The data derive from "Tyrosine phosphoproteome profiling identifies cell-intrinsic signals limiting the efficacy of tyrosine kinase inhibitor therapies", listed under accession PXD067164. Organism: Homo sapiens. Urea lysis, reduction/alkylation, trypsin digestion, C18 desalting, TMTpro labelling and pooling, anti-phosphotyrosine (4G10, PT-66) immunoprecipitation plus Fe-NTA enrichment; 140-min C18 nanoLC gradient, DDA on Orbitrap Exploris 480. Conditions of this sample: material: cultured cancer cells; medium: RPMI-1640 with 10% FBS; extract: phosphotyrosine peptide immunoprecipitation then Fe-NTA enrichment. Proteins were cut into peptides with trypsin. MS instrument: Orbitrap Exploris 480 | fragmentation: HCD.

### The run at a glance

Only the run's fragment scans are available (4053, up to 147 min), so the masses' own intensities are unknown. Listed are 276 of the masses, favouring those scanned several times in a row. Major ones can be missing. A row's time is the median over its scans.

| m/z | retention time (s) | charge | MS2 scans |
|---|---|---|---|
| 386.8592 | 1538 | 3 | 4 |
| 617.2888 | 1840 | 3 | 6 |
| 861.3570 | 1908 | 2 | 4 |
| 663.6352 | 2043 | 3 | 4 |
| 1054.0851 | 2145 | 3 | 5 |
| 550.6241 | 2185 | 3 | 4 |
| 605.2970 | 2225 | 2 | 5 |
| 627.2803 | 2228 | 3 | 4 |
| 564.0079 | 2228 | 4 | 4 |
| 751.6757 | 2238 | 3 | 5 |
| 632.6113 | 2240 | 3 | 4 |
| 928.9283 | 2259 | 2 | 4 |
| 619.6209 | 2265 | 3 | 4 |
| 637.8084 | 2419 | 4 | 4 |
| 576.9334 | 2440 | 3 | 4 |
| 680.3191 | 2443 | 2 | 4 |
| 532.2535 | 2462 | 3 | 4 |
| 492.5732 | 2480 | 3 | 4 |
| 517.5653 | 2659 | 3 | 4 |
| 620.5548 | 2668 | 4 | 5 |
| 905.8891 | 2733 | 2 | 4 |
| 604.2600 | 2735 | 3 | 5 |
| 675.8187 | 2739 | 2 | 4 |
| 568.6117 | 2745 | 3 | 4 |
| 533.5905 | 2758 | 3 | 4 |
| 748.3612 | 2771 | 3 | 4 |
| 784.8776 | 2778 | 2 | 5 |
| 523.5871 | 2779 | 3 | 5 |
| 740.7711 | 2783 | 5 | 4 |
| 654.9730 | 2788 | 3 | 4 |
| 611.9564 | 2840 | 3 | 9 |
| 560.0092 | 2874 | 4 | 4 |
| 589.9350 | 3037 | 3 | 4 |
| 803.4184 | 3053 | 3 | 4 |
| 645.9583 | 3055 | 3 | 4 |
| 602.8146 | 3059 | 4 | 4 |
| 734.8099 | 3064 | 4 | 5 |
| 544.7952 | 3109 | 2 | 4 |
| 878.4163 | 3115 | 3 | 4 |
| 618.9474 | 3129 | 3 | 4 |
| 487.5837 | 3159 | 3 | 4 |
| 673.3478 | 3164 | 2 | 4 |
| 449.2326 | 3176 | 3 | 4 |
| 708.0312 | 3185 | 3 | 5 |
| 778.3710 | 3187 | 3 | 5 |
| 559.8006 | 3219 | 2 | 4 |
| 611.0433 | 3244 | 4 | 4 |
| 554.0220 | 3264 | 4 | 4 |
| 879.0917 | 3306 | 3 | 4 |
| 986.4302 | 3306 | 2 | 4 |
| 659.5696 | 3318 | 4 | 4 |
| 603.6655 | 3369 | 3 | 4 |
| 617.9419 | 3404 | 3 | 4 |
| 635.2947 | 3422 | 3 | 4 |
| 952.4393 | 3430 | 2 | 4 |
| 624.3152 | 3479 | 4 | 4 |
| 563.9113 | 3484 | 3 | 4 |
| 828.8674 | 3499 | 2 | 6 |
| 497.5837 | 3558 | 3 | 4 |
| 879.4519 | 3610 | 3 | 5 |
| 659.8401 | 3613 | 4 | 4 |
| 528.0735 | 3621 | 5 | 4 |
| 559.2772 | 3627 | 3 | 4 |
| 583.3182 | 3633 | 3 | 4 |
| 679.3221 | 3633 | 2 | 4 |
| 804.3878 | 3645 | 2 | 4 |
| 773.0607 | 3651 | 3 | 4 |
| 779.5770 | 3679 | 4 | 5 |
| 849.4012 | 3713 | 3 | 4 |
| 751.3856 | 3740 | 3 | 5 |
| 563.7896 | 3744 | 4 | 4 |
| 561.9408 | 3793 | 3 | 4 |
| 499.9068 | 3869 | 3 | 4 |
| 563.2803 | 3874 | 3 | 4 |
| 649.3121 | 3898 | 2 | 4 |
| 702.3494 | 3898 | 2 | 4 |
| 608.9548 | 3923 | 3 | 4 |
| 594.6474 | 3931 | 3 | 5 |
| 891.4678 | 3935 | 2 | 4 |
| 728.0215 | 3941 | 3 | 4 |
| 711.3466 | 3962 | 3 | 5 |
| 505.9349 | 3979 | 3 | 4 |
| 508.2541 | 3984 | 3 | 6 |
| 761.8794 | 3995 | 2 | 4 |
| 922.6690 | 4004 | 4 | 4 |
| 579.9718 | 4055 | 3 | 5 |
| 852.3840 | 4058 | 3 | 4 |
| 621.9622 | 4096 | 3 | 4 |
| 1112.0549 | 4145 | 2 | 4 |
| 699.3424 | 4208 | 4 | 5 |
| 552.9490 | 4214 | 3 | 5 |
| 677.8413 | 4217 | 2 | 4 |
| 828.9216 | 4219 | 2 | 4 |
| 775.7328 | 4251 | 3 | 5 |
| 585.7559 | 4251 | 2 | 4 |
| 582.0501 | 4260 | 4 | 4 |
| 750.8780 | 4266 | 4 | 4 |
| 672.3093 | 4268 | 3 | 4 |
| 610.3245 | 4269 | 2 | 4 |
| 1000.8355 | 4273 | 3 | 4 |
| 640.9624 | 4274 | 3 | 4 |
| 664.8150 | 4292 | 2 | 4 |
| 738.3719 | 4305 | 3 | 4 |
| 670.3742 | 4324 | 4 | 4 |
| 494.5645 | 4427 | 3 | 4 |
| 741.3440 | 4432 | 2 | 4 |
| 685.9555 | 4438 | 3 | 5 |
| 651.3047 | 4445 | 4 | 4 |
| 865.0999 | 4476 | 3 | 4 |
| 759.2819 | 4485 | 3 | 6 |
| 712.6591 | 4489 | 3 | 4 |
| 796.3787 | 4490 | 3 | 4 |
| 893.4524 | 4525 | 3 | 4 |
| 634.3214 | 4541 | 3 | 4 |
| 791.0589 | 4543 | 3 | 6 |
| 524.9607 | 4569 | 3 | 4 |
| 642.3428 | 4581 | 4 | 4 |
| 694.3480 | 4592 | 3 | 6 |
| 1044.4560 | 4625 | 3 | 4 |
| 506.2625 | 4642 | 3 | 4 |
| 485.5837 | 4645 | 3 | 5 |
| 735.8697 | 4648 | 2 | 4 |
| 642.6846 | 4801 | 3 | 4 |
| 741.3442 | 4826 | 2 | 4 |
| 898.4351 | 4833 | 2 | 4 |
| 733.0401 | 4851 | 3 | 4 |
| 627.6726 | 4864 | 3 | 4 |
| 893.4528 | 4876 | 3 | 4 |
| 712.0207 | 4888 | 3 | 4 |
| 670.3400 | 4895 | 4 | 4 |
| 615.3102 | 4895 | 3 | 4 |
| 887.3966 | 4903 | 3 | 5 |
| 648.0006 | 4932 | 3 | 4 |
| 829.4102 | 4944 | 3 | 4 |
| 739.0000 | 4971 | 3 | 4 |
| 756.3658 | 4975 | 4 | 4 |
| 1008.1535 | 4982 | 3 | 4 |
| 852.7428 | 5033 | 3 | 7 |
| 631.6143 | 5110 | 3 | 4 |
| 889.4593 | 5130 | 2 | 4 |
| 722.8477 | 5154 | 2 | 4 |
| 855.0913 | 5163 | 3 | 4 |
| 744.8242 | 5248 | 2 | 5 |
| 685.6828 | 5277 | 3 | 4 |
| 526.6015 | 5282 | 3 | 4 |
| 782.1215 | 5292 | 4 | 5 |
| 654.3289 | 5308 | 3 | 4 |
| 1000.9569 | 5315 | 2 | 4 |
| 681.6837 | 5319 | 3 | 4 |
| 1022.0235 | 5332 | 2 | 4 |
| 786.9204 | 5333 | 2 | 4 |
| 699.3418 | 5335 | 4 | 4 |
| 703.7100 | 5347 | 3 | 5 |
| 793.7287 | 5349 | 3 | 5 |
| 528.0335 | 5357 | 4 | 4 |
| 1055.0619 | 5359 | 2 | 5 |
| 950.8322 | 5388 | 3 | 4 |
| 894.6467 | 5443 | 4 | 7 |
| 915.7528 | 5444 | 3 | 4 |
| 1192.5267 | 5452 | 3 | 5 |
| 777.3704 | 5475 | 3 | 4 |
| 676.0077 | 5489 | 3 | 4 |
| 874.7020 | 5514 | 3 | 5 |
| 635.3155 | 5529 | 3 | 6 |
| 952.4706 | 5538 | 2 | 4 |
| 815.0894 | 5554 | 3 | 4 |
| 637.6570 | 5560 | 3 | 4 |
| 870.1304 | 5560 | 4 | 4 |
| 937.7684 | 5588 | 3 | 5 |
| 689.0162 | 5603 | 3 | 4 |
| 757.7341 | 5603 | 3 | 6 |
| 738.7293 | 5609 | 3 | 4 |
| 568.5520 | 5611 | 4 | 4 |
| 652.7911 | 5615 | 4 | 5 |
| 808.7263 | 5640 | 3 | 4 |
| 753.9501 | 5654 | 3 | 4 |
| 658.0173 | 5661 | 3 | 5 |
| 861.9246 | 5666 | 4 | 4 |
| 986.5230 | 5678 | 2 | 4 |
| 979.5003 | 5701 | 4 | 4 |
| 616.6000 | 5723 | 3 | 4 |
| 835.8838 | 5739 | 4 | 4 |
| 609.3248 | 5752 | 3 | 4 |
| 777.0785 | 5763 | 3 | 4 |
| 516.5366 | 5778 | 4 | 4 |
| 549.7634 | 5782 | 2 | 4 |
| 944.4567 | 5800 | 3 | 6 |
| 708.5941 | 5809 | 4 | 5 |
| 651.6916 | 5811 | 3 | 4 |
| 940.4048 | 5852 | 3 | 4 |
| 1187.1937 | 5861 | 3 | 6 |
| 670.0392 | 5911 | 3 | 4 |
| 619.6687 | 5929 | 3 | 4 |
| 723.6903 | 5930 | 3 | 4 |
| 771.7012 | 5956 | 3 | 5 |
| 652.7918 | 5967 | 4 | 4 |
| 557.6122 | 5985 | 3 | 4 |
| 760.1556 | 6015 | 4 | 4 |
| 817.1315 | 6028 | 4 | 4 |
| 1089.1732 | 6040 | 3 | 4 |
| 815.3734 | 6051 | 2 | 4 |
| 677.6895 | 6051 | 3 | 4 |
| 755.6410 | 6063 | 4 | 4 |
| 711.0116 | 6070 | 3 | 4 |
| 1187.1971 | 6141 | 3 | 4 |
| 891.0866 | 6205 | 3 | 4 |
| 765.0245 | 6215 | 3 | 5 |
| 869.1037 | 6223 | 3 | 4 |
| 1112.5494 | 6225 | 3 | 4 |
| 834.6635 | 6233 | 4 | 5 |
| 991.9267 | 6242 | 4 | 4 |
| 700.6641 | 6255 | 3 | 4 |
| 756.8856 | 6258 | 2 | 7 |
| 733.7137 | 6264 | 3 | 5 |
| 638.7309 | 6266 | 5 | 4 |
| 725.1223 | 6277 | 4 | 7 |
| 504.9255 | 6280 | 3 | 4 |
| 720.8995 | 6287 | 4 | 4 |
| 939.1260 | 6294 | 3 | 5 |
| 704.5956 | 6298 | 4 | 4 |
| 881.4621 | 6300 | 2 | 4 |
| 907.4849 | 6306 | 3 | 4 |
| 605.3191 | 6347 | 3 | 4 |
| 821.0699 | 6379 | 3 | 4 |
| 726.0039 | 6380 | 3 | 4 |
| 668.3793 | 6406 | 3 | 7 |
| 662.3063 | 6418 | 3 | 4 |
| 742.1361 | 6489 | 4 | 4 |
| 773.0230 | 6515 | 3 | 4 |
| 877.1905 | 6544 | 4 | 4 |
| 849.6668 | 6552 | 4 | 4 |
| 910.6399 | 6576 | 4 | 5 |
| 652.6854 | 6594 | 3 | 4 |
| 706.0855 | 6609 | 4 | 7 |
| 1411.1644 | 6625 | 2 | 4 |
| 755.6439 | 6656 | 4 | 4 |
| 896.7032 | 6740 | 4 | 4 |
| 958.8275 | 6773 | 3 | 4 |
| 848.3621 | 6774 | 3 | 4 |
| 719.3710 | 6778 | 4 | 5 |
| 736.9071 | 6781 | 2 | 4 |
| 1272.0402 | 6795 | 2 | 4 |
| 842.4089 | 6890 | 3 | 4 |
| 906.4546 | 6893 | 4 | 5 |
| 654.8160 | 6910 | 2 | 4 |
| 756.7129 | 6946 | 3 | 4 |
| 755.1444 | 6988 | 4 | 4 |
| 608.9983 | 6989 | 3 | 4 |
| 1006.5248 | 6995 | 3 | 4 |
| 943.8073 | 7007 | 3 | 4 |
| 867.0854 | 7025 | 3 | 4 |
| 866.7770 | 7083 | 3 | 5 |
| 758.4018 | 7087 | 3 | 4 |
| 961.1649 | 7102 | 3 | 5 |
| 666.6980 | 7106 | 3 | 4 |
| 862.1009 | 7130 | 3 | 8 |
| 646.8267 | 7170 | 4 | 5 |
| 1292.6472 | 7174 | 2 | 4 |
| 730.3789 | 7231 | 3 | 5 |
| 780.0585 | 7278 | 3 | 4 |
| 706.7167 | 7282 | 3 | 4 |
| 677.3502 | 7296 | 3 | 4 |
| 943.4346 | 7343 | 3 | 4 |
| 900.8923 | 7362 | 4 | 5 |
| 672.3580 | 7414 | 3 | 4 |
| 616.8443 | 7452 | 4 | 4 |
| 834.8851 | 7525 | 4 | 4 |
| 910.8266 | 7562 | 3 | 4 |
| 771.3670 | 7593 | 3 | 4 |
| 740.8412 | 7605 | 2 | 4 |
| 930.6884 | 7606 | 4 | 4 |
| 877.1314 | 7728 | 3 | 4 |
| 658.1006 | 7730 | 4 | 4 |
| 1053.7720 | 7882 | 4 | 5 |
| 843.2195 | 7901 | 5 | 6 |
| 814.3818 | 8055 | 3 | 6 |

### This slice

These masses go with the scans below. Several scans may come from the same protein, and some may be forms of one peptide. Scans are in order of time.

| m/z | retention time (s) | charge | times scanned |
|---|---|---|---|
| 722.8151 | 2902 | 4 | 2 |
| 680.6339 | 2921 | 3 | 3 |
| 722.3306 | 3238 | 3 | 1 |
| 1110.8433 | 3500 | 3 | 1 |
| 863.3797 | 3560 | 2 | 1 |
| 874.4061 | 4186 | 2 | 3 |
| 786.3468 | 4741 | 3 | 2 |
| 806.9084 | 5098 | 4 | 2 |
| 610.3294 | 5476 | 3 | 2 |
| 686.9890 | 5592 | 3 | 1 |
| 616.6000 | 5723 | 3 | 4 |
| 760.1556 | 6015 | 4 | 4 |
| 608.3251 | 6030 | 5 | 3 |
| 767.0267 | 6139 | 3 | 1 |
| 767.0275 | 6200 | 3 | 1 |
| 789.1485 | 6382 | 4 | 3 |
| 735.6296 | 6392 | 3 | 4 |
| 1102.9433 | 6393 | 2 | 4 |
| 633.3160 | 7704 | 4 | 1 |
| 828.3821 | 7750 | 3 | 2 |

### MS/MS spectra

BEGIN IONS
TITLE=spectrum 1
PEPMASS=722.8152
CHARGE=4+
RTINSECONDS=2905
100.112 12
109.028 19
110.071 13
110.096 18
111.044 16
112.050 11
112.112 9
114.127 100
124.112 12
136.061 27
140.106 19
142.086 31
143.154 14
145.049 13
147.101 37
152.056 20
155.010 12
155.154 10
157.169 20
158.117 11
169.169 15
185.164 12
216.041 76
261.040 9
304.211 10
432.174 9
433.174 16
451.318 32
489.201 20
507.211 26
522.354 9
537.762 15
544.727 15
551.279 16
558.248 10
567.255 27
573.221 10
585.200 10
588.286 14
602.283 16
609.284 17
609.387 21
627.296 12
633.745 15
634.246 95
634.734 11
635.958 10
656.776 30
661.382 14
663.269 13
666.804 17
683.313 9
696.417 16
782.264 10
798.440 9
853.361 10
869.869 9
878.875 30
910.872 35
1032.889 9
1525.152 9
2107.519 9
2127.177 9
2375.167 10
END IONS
Candidate: [+304.2071]-GLGEHEM[+15.9949]EEDEEDY[+79.9663]ESSAK[+304.2071]
Match confidence: 99%
Protein: Leucyl-cystinyl aminopeptidase (LNPEP, Q9UIQ6)
Identified fragments: y1 451.318, y2 522.354, y3 609.387, y4 696.417, y8²⁺ 656.776, b4 661.382, b5 798.440, b7²⁺ 537.762, b8²⁺ 602.283, b9²⁺ 666.804, b12²⁺ 853.361, b13²⁺ 910.872, imm(H) 110.071, imm(Y(ph)) 216.041

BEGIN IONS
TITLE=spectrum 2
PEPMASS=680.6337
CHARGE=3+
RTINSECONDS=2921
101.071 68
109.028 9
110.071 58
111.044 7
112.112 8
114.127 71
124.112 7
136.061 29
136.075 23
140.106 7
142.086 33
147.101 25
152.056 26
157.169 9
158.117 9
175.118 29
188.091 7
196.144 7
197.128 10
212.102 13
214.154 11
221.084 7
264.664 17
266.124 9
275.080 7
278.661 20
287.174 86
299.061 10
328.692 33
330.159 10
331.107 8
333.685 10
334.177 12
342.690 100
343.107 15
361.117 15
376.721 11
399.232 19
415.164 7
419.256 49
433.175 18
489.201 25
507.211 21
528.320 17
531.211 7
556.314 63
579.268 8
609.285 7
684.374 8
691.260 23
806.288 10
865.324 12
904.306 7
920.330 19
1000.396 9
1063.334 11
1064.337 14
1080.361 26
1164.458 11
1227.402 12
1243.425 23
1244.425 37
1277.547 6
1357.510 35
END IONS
Candidate: [+304.2071]-NHQLYC[+57.0215]NDC[+57.0215]Y[+79.9663]LR
Match confidence: 99%
Protein: LIM domain only protein 7 (LMO7, Q8WWI1)
Identified fragments: y1 175.118, y4 691.260, y5 806.288, y6 920.330, y7 1080.361, y8 1243.425, b1 419.256, b2 556.314, b2²⁺ 278.661, b3 684.374, b3²⁺ 342.690, b4²⁺ 399.232, y7-NH3 1063.334, b3-H2O²⁺ 333.685, b3-NH3²⁺ 334.177, b7-NH3²⁺ 609.285, a2 528.320, imm(Q) 101.071, imm(H) 110.071, imm(Y) 136.075, y7-NH3 isotope 1064.337

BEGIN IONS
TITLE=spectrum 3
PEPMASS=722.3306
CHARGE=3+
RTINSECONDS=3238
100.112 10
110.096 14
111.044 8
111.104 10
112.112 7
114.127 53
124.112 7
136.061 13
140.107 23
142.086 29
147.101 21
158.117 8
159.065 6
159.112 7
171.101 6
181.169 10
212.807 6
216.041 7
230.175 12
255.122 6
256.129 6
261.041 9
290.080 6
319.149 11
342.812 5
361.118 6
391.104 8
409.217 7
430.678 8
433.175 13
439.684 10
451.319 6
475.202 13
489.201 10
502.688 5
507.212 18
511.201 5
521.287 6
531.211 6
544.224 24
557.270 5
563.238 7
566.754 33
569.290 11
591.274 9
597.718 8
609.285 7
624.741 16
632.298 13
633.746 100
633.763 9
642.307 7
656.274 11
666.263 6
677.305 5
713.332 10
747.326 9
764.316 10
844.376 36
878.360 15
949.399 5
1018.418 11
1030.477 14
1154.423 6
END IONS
Candidate: [+304.2071]-TDY[+79.9663]NASVSVPDSSGPER
Match confidence: 90%
Protein: Heterogeneous nuclear ribonucleoprotein K (HNRNPK, P61978)
Identified fragments: y6 632.298, y7 747.326, y8 844.376, y10 1030.477, b2 521.287, b3 764.316, b4 878.360, b5 949.399, b6-H2O 1018.418, imm(Y(ph)) 216.041

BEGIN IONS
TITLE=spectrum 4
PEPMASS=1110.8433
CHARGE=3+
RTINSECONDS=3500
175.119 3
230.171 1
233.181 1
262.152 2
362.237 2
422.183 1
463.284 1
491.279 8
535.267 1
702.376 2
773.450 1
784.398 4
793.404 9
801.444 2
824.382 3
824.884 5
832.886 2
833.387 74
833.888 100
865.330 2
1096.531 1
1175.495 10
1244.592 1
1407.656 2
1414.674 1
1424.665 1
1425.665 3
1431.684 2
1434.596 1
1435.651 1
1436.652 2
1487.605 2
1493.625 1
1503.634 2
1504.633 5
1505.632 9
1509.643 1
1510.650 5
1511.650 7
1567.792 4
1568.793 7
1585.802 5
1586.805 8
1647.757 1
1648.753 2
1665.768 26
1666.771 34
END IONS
Candidate: [+304.2071]-WM[+15.9949]RPHEFC[+57.0215]AEPK[+304.2071]FIC[+57.0215]EDMS[+79.9663]R
Match confidence: 60%
Protein: Calpain-12 (CAPN12, Q6ZSI9), if the peptide is right
Identified fragments: y1 175.119, y10 1666.771, y10²⁺ 833.888, b10²⁺ 832.886, y10-H3PO4 1568.793, y10-H2O 1648.753, y10-H2O²⁺ 824.884, b10-NH3 1647.757, b10-NH3²⁺ 824.382, parent²⁺ 1665.768

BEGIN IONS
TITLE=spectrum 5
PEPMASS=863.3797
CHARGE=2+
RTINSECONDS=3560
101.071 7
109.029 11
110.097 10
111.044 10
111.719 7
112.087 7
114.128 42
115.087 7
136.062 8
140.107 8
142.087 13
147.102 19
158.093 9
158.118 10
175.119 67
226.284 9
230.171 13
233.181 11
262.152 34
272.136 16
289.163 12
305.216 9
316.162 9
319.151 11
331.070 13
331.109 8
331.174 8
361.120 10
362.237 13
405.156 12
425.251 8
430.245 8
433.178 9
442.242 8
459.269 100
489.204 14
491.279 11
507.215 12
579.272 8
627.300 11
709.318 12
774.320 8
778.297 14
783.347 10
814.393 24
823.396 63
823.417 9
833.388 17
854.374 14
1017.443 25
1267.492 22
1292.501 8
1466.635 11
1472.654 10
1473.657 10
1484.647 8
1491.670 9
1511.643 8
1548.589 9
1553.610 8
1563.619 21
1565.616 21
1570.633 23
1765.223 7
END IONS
Candidate: [+304.2071]-EC[+57.0215]DY[+79.9663]SIDGINR
Match confidence: 99%
Protein: Talin-2 (TLN2, Q9Y4G6)
Identified fragments: y1 175.119, y2 289.163, y4 459.269, y8 1017.443, y10 1292.501, b3 709.318, b7 1267.492, y1-NH3 158.093, y2-NH3 272.136, y4-NH3 442.242, parent-H3PO4²⁺ 814.393, parent-H2O²⁺ 854.374, imm(R-NH3) 112.087, tag ion 305.216

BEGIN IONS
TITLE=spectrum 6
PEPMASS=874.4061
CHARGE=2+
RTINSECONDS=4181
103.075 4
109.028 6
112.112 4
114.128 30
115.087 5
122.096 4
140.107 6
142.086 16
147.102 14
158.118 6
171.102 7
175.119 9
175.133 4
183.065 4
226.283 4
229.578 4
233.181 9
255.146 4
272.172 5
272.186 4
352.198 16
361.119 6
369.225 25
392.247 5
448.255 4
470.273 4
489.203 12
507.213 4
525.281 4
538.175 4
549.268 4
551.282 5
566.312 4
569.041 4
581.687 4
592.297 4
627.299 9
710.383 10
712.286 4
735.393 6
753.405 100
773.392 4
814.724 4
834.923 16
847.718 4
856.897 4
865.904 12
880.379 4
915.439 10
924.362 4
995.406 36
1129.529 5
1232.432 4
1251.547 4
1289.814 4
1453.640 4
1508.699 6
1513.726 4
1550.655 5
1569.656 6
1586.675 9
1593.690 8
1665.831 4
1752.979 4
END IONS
Candidate: [+304.2071]-SSSY[+79.9663]ADPWTPPR
Match confidence: 99%
Protein: Actin-binding LIM protein 3 (ABLIM3, O94929)
Identified fragments: y1 175.119, y2 272.172, y3 369.225, y4 470.273, y6 753.405, b1 392.247, b3 566.312, b5 880.379, b6 995.406, y2-NH3 255.146, y3-NH3 352.198, y6-H2O 735.393

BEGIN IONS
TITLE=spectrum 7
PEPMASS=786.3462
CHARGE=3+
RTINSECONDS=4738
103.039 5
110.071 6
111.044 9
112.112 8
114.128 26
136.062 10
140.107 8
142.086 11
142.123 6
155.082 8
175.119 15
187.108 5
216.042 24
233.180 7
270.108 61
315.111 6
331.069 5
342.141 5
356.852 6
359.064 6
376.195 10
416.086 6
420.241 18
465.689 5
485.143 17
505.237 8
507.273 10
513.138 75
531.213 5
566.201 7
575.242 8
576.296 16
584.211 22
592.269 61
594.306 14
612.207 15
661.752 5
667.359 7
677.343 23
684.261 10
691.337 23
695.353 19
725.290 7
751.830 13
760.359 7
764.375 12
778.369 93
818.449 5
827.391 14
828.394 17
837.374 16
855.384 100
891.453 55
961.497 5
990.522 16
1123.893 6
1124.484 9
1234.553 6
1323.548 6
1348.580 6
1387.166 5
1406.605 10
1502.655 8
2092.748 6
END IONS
Candidate: [+304.2071]-DSSTC[+57.0215]PGDY[+79.9663]VLSVSENSR
Match confidence: 99%
Protein: Crk-like protein (CRKL, P46109)
Identified fragments: y1 175.119, y3 376.195, y4 505.237, y5 592.269, y6 691.337, y7 778.369, y8 891.453, y9 990.522, y11 1348.580, y13 1502.655, y13²⁺ 751.830, b1 420.241, b2 507.273, b3 594.306, b4 695.353, b5 855.384, b8 1124.484, y5-NH3 575.242, y7-H2O 760.359, b3-H2O 576.296, b4-H2O 677.343, b5-H2O 837.374, a4 667.359, a5 827.391, internal PG 155.082, internal SV 187.108, internal PGD 270.108, internal C[+57.0215]PG 315.111, internal DY[+79.9663]-CO 331.069, internal DY[+79.9663] 359.064, internal GDY[+79.9663] 416.086, internal PGDY[+79.9663] 513.138, internal PGDY[+79.9663]V 612.207, internal PGDY[+79.9663]VL 725.290, imm(Y(ph)) 216.042

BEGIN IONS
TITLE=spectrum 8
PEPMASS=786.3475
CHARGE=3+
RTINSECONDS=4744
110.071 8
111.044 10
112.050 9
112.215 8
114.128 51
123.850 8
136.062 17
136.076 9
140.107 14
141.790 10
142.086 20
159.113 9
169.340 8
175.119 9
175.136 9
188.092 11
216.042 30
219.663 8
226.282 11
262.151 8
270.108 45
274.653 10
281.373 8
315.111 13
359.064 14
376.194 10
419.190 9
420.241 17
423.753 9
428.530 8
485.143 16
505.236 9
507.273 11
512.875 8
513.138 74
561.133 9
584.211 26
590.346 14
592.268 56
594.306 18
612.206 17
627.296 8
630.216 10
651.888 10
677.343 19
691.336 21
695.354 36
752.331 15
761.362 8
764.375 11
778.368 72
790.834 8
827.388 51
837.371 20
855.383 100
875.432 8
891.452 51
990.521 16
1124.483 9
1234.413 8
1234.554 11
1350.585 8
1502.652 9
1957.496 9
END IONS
The same precursor as scan 7 and at about the same time. Recurring here: that scan's y3, y4, y5, y6, y7, y8, y9 and y13.
Candidate: [+304.2071]-DSSTC[+57.0215]PGDY[+79.9663]VLSVSENSR
Match confidence: 99%
Protein: Crk-like protein (CRKL, P46109)
Identified fragments: y1 175.119, y2 262.151, y3 376.194, y4 505.236, y5 592.268, y6 691.336, y7 778.368, y8 891.452, y9 990.521, y13 1502.652, b1 420.241, b2 507.273, b3 594.306, b4 695.354, b5 855.383, b8 1124.483, b4-H2O 677.343, b5-H2O 837.371, a5 827.388, internal PGD 270.108, internal C[+57.0215]PG 315.111, internal DY[+79.9663] 359.064, internal PGDY[+79.9663] 513.138, internal PGDY[+79.9663]V 612.206, imm(Y) 136.076, imm(Y(ph)) 216.042

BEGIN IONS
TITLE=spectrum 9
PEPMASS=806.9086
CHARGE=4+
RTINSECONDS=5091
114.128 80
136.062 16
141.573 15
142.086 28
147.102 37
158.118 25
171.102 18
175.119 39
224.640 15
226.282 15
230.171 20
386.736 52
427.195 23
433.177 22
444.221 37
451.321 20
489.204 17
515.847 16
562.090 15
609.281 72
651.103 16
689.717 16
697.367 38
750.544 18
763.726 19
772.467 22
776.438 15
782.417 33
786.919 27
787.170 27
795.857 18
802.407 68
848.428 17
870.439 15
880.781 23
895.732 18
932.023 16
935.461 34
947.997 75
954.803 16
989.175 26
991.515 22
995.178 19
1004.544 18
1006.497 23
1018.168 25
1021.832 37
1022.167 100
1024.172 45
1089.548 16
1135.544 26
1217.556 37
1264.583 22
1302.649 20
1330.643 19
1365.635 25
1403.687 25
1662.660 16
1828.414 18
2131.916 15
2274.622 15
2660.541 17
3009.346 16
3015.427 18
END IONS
Candidate: [+304.2071]-RPVDSY[+79.9663]DIPK[+304.2071]TEEASSGFLPGDR
Match confidence: 98%
Protein: LIM domain only protein 7 (LMO7, Q8WWI1)
Identified fragments: y1 175.119, y4 444.221, y8 848.428, y9 935.461, y10 1006.497, y11 1135.544, y12 1264.583, y13 1365.635, y15²⁺ 947.997, y16²⁺ 1004.544, b4 772.467, b4²⁺ 386.736, b7 1217.556, b7²⁺ 609.281, b8 1330.643, b12³⁺ 697.367, y4-NH3 427.195, a8 1302.649, parent-H3PO4⁴⁺ 782.417, parent-H2O⁴⁺ 802.407

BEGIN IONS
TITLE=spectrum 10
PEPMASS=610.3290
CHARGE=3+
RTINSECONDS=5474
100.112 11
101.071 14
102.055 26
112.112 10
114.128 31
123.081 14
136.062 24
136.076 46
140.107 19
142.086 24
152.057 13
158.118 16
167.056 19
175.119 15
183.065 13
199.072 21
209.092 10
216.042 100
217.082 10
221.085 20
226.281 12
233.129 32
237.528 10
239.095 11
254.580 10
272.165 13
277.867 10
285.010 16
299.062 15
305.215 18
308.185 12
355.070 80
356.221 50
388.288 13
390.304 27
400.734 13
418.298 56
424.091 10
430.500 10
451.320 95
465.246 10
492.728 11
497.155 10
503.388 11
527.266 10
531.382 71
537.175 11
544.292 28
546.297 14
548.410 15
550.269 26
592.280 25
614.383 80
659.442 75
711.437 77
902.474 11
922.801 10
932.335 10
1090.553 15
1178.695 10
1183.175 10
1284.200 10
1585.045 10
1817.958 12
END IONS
Candidate: [+304.2071]-ILQY[+79.9663]SEPYK[+304.2071]
Match confidence: 98%
Protein: Protein AHNAK2 (AHNAK2, Q8IVF2)
Identified fragments: y1 451.320, y2 614.383, y3 711.437, y3²⁺ 356.221, b1 418.298, b2 531.382, b3 659.442, b4 902.474, a1 390.304, a2 503.388, imm(Q) 101.071, imm(E) 102.055, imm(Y) 136.076, imm(Y(ph)) 216.042, tag ion 305.215

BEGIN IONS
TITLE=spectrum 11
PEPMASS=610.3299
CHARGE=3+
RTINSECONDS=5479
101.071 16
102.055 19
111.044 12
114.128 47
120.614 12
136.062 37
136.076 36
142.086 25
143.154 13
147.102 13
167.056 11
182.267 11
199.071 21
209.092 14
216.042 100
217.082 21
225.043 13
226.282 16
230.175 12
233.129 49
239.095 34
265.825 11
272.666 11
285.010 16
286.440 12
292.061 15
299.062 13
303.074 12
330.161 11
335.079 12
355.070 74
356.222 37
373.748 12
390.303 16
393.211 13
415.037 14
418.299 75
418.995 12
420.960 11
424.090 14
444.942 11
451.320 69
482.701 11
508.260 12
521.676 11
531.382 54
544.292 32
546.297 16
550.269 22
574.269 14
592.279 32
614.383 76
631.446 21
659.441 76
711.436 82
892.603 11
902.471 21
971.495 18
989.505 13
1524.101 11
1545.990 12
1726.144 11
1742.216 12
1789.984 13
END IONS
The same precursor as scan 10 and at about the same time. The peaks in common include scan 10's b1, b2, b3, b4, y1, y2, y3 and y3²⁺.
Candidate: [+304.2071]-ILQY[+79.9663]SEPYK[+304.2071]
Match confidence: 99%
Protein: Protein AHNAK2 (AHNAK2, Q8IVF2)
Identified fragments: y1 451.320, y2 614.383, y3 711.436, y3²⁺ 356.222, b1 418.299, b2 531.382, b3 659.441, b4 902.471, b5 989.505, b5-H2O 971.495, a1 390.303, a3 631.446, imm(Q) 101.071, imm(E) 102.055, imm(Y) 136.076, imm(Y(ph)) 216.042

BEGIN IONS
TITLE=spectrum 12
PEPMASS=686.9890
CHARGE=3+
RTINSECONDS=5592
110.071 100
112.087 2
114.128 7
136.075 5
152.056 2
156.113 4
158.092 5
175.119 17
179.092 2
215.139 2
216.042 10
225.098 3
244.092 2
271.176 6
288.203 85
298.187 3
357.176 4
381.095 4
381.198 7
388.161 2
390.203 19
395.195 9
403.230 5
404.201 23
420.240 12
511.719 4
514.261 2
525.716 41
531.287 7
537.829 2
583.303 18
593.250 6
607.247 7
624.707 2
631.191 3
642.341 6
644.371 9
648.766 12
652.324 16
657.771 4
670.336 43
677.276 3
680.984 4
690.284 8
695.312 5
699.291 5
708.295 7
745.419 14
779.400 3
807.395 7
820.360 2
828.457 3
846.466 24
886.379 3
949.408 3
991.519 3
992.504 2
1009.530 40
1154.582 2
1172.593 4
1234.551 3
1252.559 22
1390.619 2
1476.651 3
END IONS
Candidate: [+304.2071]-DYSHY[+79.9663]YTTIQDLR
Match confidence: 99%
Protein: Keratin, type I cytoskeletal 19 (KRT19, P08727) (or a close relative)
Identified fragments: y1 175.119, y2 288.203, y3 403.230, y4 531.287, y5 644.371, y6 745.419, y7 846.466, y8 1009.530, y9 1252.559, y10²⁺ 695.312, y11 1476.651, y12²⁺ 820.360, b1 420.240, b2 583.303, b3 670.336, b4 807.395, b4²⁺ 404.201, b5²⁺ 525.716, b6²⁺ 607.247, b7²⁺ 657.771, b8²⁺ 708.295, b11²⁺ 886.379, y1-NH3 158.092, y2-NH3 271.176, y4-NH3 514.261, y7-H2O 828.457, y8-H2O 991.519, y8-NH3 992.504, y9-H2O 1234.551, b3-H2O 652.324, b4-H2O²⁺ 395.195, b7-H2O²⁺ 648.766, b8-H2O²⁺ 699.291, a3 642.341, a4 779.400, parent-H2O³⁺ 680.984, internal TI 215.139, internal SH 225.098, internal QD 244.092, internal IQD 357.176, internal HY[+79.9663] 381.095, internal YSH 388.161, internal YSHY[+79.9663] 631.191, imm(H) 110.071, imm(R-NH3) 112.087, imm(Y) 136.075, imm(Y(ph)) 216.042

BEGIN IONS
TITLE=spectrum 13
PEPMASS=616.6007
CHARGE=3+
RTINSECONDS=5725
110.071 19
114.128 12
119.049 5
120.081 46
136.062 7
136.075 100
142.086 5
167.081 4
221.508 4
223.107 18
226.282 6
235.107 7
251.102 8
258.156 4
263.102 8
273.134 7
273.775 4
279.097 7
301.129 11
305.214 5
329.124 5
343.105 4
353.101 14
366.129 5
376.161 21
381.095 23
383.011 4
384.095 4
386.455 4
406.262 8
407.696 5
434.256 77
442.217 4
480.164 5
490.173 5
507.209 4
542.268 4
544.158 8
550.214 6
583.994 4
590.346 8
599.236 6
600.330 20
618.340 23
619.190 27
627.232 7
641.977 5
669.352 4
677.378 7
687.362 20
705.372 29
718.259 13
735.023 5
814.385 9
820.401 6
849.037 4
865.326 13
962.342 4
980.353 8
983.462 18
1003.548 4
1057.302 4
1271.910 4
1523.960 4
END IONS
Candidate: [+304.2071]-EPSSYDFVY[+79.9663]HYG
Match confidence: 98%
Protein: Engulfment and cell motility protein 2 (ELMO2, Q96JJ3)
Identified fragments: y3 376.161, y4 619.190, y5 718.259, y6 865.326, y7 980.353, b1 434.256, b3 618.340, b4 705.372, b6 983.462, y7-H2O 962.342, b3-H2O 600.330, b4-H2O 687.362, a1 406.262, a3 590.346, a4 677.378, internal SY-CO 223.107, internal DF-CO 235.107, internal SY 251.102, internal DF 263.102, internal HY-CO 273.134, internal YD 279.097, internal HY 301.129, internal VY[+79.9663] 343.105, internal Y[+79.9663]H-CO 353.101, internal SYD 366.129, internal Y[+79.9663]H 381.095, internal VY[+79.9663]H 480.164, internal FVY[+79.9663] 490.173, internal Y[+79.9663]HY 544.158, internal PSSYD 550.214, internal FVY[+79.9663]H 627.232, imm(H) 110.071, imm(F) 120.081, imm(Y) 136.075, tag ion 305.214

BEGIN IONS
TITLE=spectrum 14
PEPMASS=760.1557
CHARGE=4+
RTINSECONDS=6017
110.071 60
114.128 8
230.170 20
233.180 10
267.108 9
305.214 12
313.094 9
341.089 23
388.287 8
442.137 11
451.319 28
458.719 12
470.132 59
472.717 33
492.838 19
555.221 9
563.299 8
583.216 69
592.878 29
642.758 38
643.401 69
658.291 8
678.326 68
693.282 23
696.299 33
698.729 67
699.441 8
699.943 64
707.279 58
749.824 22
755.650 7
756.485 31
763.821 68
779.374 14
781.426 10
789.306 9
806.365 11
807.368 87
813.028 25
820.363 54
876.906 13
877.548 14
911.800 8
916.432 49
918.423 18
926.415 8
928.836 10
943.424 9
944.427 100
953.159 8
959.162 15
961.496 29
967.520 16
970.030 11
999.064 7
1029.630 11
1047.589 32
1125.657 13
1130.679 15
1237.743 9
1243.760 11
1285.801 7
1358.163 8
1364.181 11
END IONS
Candidate: [+304.2071]-EEDEHPY[+79.9663]ELLLTAETK[+304.2071]K[+304.2071]
Match confidence: 99%
Protein: Ankyrin repeat and SAM domain-containing protein 1A (ANKS1A, Q92625)
Identified fragments: y1 451.319, y3²⁺ 492.838, y5²⁺ 592.878, y6 1285.801, y6²⁺ 643.401, y7²⁺ 699.943, y8²⁺ 756.485, y9²⁺ 813.028, y10²⁺ 877.548, y11²⁺ 999.064, y12²⁺ 1047.589, y12³⁺ 698.729, b2 563.299, b3 678.326, b4 807.368, b5 944.427, b5²⁺ 472.717, b7²⁺ 642.758, b8²⁺ 707.279, b9²⁺ 763.821, b10²⁺ 820.363, b11²⁺ 876.906, b5-H2O 926.415, b12-H2O²⁺ 918.423, a4 779.374, a5 916.432, parent-H2O⁴⁺ 755.650, internal EH 267.108, internal PY[+79.9663]-CO 313.094, internal PY[+79.9663] 341.089, internal PY[+79.9663]E 470.132, internal PY[+79.9663]EL 583.216, internal PY[+79.9663]ELL 696.299, imm(H) 110.071, tag ion 305.214

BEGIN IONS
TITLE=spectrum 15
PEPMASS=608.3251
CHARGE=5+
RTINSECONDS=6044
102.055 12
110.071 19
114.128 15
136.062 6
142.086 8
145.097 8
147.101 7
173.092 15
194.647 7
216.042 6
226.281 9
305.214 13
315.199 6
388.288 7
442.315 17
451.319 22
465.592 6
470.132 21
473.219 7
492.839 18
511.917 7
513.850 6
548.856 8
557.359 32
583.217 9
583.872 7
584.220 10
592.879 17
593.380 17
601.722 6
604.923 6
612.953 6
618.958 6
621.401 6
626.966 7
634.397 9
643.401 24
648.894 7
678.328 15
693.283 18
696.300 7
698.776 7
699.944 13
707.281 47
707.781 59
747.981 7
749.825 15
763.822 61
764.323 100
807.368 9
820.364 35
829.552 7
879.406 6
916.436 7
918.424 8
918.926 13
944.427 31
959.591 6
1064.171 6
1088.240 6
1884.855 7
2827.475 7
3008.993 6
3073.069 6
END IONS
The same neutral mass as scan 14, at another charge and at about the same time. Recurring here: that scan's b8²⁺, b9²⁺, b10²⁺, y1, y3²⁺, y5²⁺, y6²⁺ and y7²⁺.
Candidate: [+304.2071]-EEDEHPY[+79.9663]ELLLTAETK[+304.2071]K[+304.2071]
Match confidence: 99%
Protein: Ankyrin repeat and SAM domain-containing protein 1A (ANKS1A, Q92625)
Identified fragments: y1 451.319, y2²⁺ 442.315, y3²⁺ 492.839, y4²⁺ 557.359, y5²⁺ 592.879, y6²⁺ 643.401, y7²⁺ 699.944, b3 678.328, b4 807.368, b5 944.427, b8²⁺ 707.281, b9²⁺ 763.822, b10²⁺ 820.364, y5-H2O²⁺ 583.872, y6-H2O²⁺ 634.397, b12-H2O²⁺ 918.424, a5 916.436, parent-NH3⁵⁺ 604.923, internal TA-CO 145.097, internal TA 173.092, internal PY[+79.9663]E 470.132, internal PY[+79.9663]EL 583.217, internal PY[+79.9663]ELL 696.300, imm(E) 102.055, imm(H) 110.071, imm(Y(ph)) 216.042, tag ion 305.214, y5²⁺ isotope 593.380, b8²⁺ isotope 707.781, b9²⁺ isotope 764.323, b12-H2O²⁺ isotope 918.926

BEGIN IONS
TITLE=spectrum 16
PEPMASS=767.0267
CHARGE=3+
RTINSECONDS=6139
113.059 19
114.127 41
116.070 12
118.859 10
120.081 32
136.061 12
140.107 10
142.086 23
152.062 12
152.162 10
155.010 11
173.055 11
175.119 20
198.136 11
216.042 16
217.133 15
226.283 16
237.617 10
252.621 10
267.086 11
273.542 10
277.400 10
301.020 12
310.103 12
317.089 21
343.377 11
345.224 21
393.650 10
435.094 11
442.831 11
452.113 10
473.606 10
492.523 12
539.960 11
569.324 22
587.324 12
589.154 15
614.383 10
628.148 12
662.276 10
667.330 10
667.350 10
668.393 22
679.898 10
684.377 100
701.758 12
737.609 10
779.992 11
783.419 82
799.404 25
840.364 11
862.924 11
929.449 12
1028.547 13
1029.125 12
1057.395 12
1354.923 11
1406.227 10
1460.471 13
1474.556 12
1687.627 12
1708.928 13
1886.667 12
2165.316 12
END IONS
Candidate: [+304.2071]-TYVDPFTY[+79.9663]EDPNQAVR
Match confidence: 90%
Other contenders: [+304.2071]-TYVDPFT[+79.9663]YEDPNQAVR (5%)
The fragments leave the site open.
Protein: Ephrin type-A receptor 4 (EPHA4, P54764)
Identified fragments (top candidate): y1 175.119, y3 345.224, y5 587.324, y6 684.377, y7 799.404, b2 569.324, b3 668.393, b4 783.419, y6-NH3 667.350, internal TY[+79.9663]ED 589.154, imm(F) 120.081, imm(Y(ph)) 216.042

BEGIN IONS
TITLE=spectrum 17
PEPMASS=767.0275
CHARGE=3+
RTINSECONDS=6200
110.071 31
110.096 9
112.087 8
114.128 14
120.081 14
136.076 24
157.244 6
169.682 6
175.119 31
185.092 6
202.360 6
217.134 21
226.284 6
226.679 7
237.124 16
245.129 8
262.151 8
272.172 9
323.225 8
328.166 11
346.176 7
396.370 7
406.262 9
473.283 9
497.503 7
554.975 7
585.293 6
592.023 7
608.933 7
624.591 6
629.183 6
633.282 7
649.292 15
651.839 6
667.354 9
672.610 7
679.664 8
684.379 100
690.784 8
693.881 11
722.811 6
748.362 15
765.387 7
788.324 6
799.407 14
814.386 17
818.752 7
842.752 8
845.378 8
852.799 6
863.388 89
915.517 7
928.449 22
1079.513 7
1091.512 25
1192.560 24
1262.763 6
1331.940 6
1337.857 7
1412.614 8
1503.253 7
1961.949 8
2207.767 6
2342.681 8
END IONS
The same precursor as scan 16. A modification may sit on another residue here, which would move the fragments between the two sites. The peaks in common include that scan's y1, y6 and y7.
Candidate: [+304.2071]-TY[+79.9663]VDPFTYEDPNQAVR
Match confidence: 99%
Protein: Ephrin type-A receptor 4 (EPHA4, P54764)
Identified fragments: y1 175.119, y4 473.283, y6 684.379, y7 799.407, y8 928.449, y9 1091.512, y10 1192.560, b1 406.262, b2 649.292, b3 748.362, b4 863.388, y6-NH3 667.354, b4-H2O 845.378, internal PF-CO 217.134, internal PF 245.129, internal PFT-H2O 328.166, internal PFT 346.176, imm(R-NH3) 112.087, imm(F) 120.081, imm(Y) 136.076

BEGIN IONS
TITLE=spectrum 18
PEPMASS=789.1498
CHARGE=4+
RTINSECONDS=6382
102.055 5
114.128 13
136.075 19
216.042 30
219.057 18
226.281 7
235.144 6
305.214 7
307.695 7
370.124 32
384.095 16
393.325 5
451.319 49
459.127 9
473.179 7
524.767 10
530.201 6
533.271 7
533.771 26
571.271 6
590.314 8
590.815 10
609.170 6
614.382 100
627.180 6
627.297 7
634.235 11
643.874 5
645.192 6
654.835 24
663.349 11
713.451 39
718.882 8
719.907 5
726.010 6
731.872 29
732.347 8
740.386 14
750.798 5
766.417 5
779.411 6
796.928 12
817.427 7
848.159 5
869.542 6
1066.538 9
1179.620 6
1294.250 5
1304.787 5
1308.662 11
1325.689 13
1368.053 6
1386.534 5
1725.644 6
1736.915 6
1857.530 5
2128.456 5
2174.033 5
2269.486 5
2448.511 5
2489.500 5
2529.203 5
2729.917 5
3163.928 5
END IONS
Candidate: [+304.2071]-VPDC[+57.0215]AET[+79.9663]FMTLLLVITDRY[+79.9663]K[+304.2071]
Match confidence: 30%
Other contenders: [+304.2071]-VPDC[+57.0215]AETFMT[+79.9663]LLLVITDRY[+79.9663]K[+304.2071] (20%)
The fragments leave the site open.
Protein: RAD50-interacting protein 1 (RINT1, Q6NUQ1), if the peptide is right
Identified fragments (top candidate): y5 1066.538, y5²⁺ 533.771, y6 1179.620, y6²⁺ 590.314, y5-H2O²⁺ 524.767, imm(E) 102.055, imm(Y) 136.075, y6²⁺ isotope 590.815

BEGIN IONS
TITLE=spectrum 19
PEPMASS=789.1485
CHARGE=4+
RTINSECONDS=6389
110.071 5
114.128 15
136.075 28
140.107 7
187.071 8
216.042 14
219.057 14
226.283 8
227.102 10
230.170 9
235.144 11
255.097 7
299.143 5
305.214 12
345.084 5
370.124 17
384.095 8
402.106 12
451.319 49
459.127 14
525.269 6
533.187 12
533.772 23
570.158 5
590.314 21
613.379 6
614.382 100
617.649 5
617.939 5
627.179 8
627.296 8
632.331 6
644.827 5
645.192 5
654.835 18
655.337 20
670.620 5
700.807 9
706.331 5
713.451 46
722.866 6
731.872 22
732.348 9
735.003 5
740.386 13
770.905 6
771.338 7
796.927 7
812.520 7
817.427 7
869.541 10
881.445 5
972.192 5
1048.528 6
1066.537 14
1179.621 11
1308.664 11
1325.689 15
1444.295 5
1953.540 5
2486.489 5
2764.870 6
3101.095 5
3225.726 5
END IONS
Candidate: [+304.2071]-VPDC[+57.0215]AET[+79.9663]FMTLLLVITDRY[+79.9663]K[+304.2071]
Match confidence: 35%
Other contenders: [+304.2071]-VPDC[+57.0215]AETFMT[+79.9663]LLLVITDRY[+79.9663]K[+304.2071] (20%)
The fragments leave the site open.
Protein: RAD50-interacting protein 1 (RINT1, Q6NUQ1), if the peptide is right
Identified fragments (top candidate): y5 1066.537, y5²⁺ 533.772, y6 1179.621, y6²⁺ 590.314, y5-H2O 1048.528, imm(Y) 136.075

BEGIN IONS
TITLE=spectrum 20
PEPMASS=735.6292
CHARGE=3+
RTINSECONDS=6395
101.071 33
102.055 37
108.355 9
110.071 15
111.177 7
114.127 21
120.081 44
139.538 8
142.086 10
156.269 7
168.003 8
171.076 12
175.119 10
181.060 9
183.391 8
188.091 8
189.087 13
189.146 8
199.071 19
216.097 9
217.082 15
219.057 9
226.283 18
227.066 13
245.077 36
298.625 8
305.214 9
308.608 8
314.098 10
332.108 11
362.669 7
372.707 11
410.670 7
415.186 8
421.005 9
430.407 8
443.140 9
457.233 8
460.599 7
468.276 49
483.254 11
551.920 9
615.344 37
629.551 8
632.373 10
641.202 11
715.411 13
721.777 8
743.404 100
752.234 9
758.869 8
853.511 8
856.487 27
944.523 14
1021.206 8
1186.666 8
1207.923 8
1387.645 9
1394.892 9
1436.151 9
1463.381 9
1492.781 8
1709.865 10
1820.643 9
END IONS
Candidate: [+304.2071]-YFQIS[+79.9663]QDEDESESED
Match confidence: 40%
Other contenders: [+304.2071]-YFQISQDEDESES[+79.9663]ED (30%); [+304.2071]-YFQISQDEDES[+79.9663]ESED (15%)
The fragments leave the site open.
Protein: Ribosomal protein eL22-like (RPL22L1, Q6P5R6)
Identified fragments (top candidate): b1 468.276, b2 615.344, b3 743.404, b4 856.487, y2-H2O 245.077, y3-H2O 332.108, a3 715.411, imm(Q) 101.071, imm(E) 102.055, imm(F) 120.081, tag ion 305.214

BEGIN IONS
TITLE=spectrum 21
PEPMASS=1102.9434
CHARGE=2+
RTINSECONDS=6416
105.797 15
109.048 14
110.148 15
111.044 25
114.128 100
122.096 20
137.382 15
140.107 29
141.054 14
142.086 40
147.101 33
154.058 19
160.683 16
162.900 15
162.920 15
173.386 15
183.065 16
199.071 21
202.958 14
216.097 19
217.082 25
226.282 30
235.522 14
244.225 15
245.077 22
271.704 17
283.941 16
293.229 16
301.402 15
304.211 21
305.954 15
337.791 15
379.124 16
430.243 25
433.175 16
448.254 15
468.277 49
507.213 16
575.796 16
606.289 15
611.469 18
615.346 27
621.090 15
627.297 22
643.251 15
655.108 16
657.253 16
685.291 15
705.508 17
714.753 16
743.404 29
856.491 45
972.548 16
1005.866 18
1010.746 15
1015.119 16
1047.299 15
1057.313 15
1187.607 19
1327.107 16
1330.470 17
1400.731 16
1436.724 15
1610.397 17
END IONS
Candidate: [+304.2071]-YFQISQDEDES[+79.9663]ESED
Match confidence: 45%
Other contenders: [+304.2071]-YFQISQDEDESES[+79.9663]ED (25%); [+304.2071]-YFQIS[+79.9663]QDEDESESED (15%)
The fragments leave the site open.
Protein: Ribosomal protein eL22-like (RPL22L1, Q6P5R6)
Identified fragments (top candidate): b1 468.277, b2 615.346, b3 743.404, b4 856.491, y2-H2O 245.077

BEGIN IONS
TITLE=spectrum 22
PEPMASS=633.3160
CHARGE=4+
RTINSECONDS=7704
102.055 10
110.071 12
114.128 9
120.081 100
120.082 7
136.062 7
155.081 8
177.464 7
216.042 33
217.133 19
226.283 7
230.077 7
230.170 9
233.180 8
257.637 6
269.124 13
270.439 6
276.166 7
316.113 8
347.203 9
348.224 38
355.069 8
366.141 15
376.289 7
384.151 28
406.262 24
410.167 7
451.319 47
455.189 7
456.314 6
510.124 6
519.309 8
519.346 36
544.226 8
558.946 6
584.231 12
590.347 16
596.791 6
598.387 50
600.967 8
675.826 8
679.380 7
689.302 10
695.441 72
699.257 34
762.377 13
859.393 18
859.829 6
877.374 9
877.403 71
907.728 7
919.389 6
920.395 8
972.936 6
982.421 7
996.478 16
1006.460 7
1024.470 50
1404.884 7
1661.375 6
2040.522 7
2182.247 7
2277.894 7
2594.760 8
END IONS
Candidate: [+304.2071]-TLY[+79.9663]DFPGNDAEDLPFK[+304.2071]
Match confidence: 99%
Protein: Crk-like protein (CRKL, P46109)
Identified fragments: y1 451.319, y2 598.387, y3 695.441, y3²⁺ 348.224, y14²⁺ 1006.460, b1 406.262, b2 519.346, b3 762.377, b4 877.403, b5 1024.470, b4-H2O 859.393, a5 996.478, internal PG 155.081, internal ND 230.077, internal PGN 269.124, internal DAE 316.113, internal PGND 384.151, internal PGNDA 455.189, internal PGNDAE 584.231, imm(E) 102.055, imm(F) 120.081, imm(Y(ph)) 216.042

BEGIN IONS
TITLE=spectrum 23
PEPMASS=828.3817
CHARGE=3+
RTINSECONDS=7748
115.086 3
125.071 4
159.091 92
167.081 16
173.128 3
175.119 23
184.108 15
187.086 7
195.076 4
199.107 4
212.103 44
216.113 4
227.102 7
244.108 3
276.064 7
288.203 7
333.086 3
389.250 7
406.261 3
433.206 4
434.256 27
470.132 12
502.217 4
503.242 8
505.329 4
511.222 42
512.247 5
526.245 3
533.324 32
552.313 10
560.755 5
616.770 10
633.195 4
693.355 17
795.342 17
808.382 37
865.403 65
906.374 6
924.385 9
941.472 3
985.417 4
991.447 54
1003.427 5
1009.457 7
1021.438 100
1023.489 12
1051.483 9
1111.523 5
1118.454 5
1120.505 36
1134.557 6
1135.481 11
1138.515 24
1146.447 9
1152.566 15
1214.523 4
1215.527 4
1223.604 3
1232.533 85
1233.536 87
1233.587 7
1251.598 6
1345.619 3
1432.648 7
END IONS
Candidate: [+304.2071]-EVC[+57.0215]DGWSLPNPEY[+79.9663]YTLR
Match confidence: 90%
Other contenders: [+304.2071]-EVC[+57.0215]DGWSLPNPEYY[+79.9663]TLR (5%)
The fragments leave the site open.
Protein: Engulfment and cell motility protein 2 (ELMO2, Q96JJ3)
Identified fragments (top candidate): y1 175.119, y2 288.203, y3 389.250, y4 552.313, y5 795.342, y6 924.385, y7 1021.438, y7²⁺ 511.222, y8 1135.481, y9 1232.533, y9²⁺ 616.770, y10 1345.619, y11 1432.648, b1 434.256, b2 533.324, b3 693.355, b4 808.382, b5 865.403, b6 1051.483, b7 1138.515, b8 1251.598, y6-H2O 906.374, y7-H2O 1003.427, y7-H2O²⁺ 502.217, y8-NH3 1118.454, y9-H2O 1214.523, b7-H2O 1120.505, b8-H2O 1233.587, a1 406.261, a2 505.329, a6 1023.489, a8 1223.604, internal PN-CO 184.108, internal PE-CO 199.107, internal PN 212.103, internal GW-CO 216.113, internal PE 227.102, internal GW 244.108, internal C[+57.0215]D 276.064, internal C[+57.0215]DG 333.086, internal PEY[+79.9663] 470.132, internal PEY[+79.9663]Y 633.195, imm(W) 159.091, y9-H2O isotope 1215.527, y9 isotope 1233.536

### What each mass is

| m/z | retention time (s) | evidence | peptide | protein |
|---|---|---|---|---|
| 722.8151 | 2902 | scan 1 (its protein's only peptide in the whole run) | [+304.2071]-GLGEHEM[+15.9949]EEDEEDY[+79.9663]ESSAK[+304.2071] | LNPEP (rests on one peptide) |
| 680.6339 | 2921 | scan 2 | [+304.2071]-NHQLYC[+57.0215]NDC[+57.0215]Y[+79.9663]LR | LMO7 |
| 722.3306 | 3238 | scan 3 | [+304.2071]-TDY[+79.9663]NASVSVPDSSGPER | HNRNPK |
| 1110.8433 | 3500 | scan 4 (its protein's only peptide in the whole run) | [+304.2071]-WM[+15.9949]RPHEFC[+57.0215]AEPK[+304.2071]FIC[+57.0215]EDMS[+79.9663]R (uncertain) | CAPN12, if the peptide is right (rests on one peptide) |
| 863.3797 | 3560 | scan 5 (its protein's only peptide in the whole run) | [+304.2071]-EC[+57.0215]DY[+79.9663]SIDGINR | TLN2 (rests on one peptide) |
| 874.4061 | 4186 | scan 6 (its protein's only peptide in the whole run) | [+304.2071]-SSSY[+79.9663]ADPWTPPR | ABLIM3 (rests on one peptide) |
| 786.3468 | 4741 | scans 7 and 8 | [+304.2071]-DSSTC[+57.0215]PGDY[+79.9663]VLSVSENSR | CRKL |
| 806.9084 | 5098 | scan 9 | [+304.2071]-RPVDSY[+79.9663]DIPK[+304.2071]TEEASSGFLPGDR | LMO7 |
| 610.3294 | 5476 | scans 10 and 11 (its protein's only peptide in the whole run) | [+304.2071]-ILQY[+79.9663]SEPYK[+304.2071] | AHNAK2 (rests on one peptide) |
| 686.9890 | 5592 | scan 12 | [+304.2071]-DYSHY[+79.9663]YTTIQDLR | KRT19 (or a close relative) |
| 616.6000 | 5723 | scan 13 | [+304.2071]-EPSSYDFVY[+79.9663]HYG | ELMO2 |
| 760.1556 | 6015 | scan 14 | [+304.2071]-EEDEHPY[+79.9663]ELLLTAETK[+304.2071]K[+304.2071] | ANKS1A |
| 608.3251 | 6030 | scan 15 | [+304.2071]-EEDEHPY[+79.9663]ELLLTAETK[+304.2071]K[+304.2071] | ANKS1A |
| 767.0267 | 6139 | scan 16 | [+304.2071]-TYVDPFTY[+79.9663]EDPNQAVR (site uncertain) | EPHA4 |
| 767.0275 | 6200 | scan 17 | [+304.2071]-TY[+79.9663]VDPFTYEDPNQAVR | EPHA4 |
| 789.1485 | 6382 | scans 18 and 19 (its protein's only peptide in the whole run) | [+304.2071]-VPDC[+57.0215]AET[+79.9663]FMTLLLVITDRY[+79.9663]K[+304.2071] (only a guess) | RINT1, if the peptide is right (rests on one peptide) |
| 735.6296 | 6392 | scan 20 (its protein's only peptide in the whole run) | [+304.2071]-YFQIS[+79.9663]QDEDESESED (site uncertain) | RPL22L1 (rests on one peptide) |
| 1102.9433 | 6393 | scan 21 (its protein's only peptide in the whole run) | [+304.2071]-YFQISQDEDES[+79.9663]ESED (site uncertain) | RPL22L1 (rests on one peptide) |
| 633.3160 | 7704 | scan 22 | [+304.2071]-TLY[+79.9663]DFPGNDAEDLPFK[+304.2071] | CRKL |
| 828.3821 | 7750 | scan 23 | [+304.2071]-EVC[+57.0215]DGWSLPNPEY[+79.9663]YTLR (site uncertain) | ELMO2 |

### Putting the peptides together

- Scans 2 and 9: 2 peptides of LIM domain only protein 7 (LMO7, Q8WWI1). These scans cover residues 1396-1418 and 1663-1674 of its 1683 residues.
- Scans 7, 8 and 22: 2 peptides of Crk-like protein (CRKL, P46109). These scans cover residues 40-57 and 130-145 of its 303 residues.
- Scans 13 and 23: 2 peptides of Engulfment and cell motility protein 2 (ELMO2, Q96JJ3). These scans cover residues 36-52 and 709-720 of its 720 residues.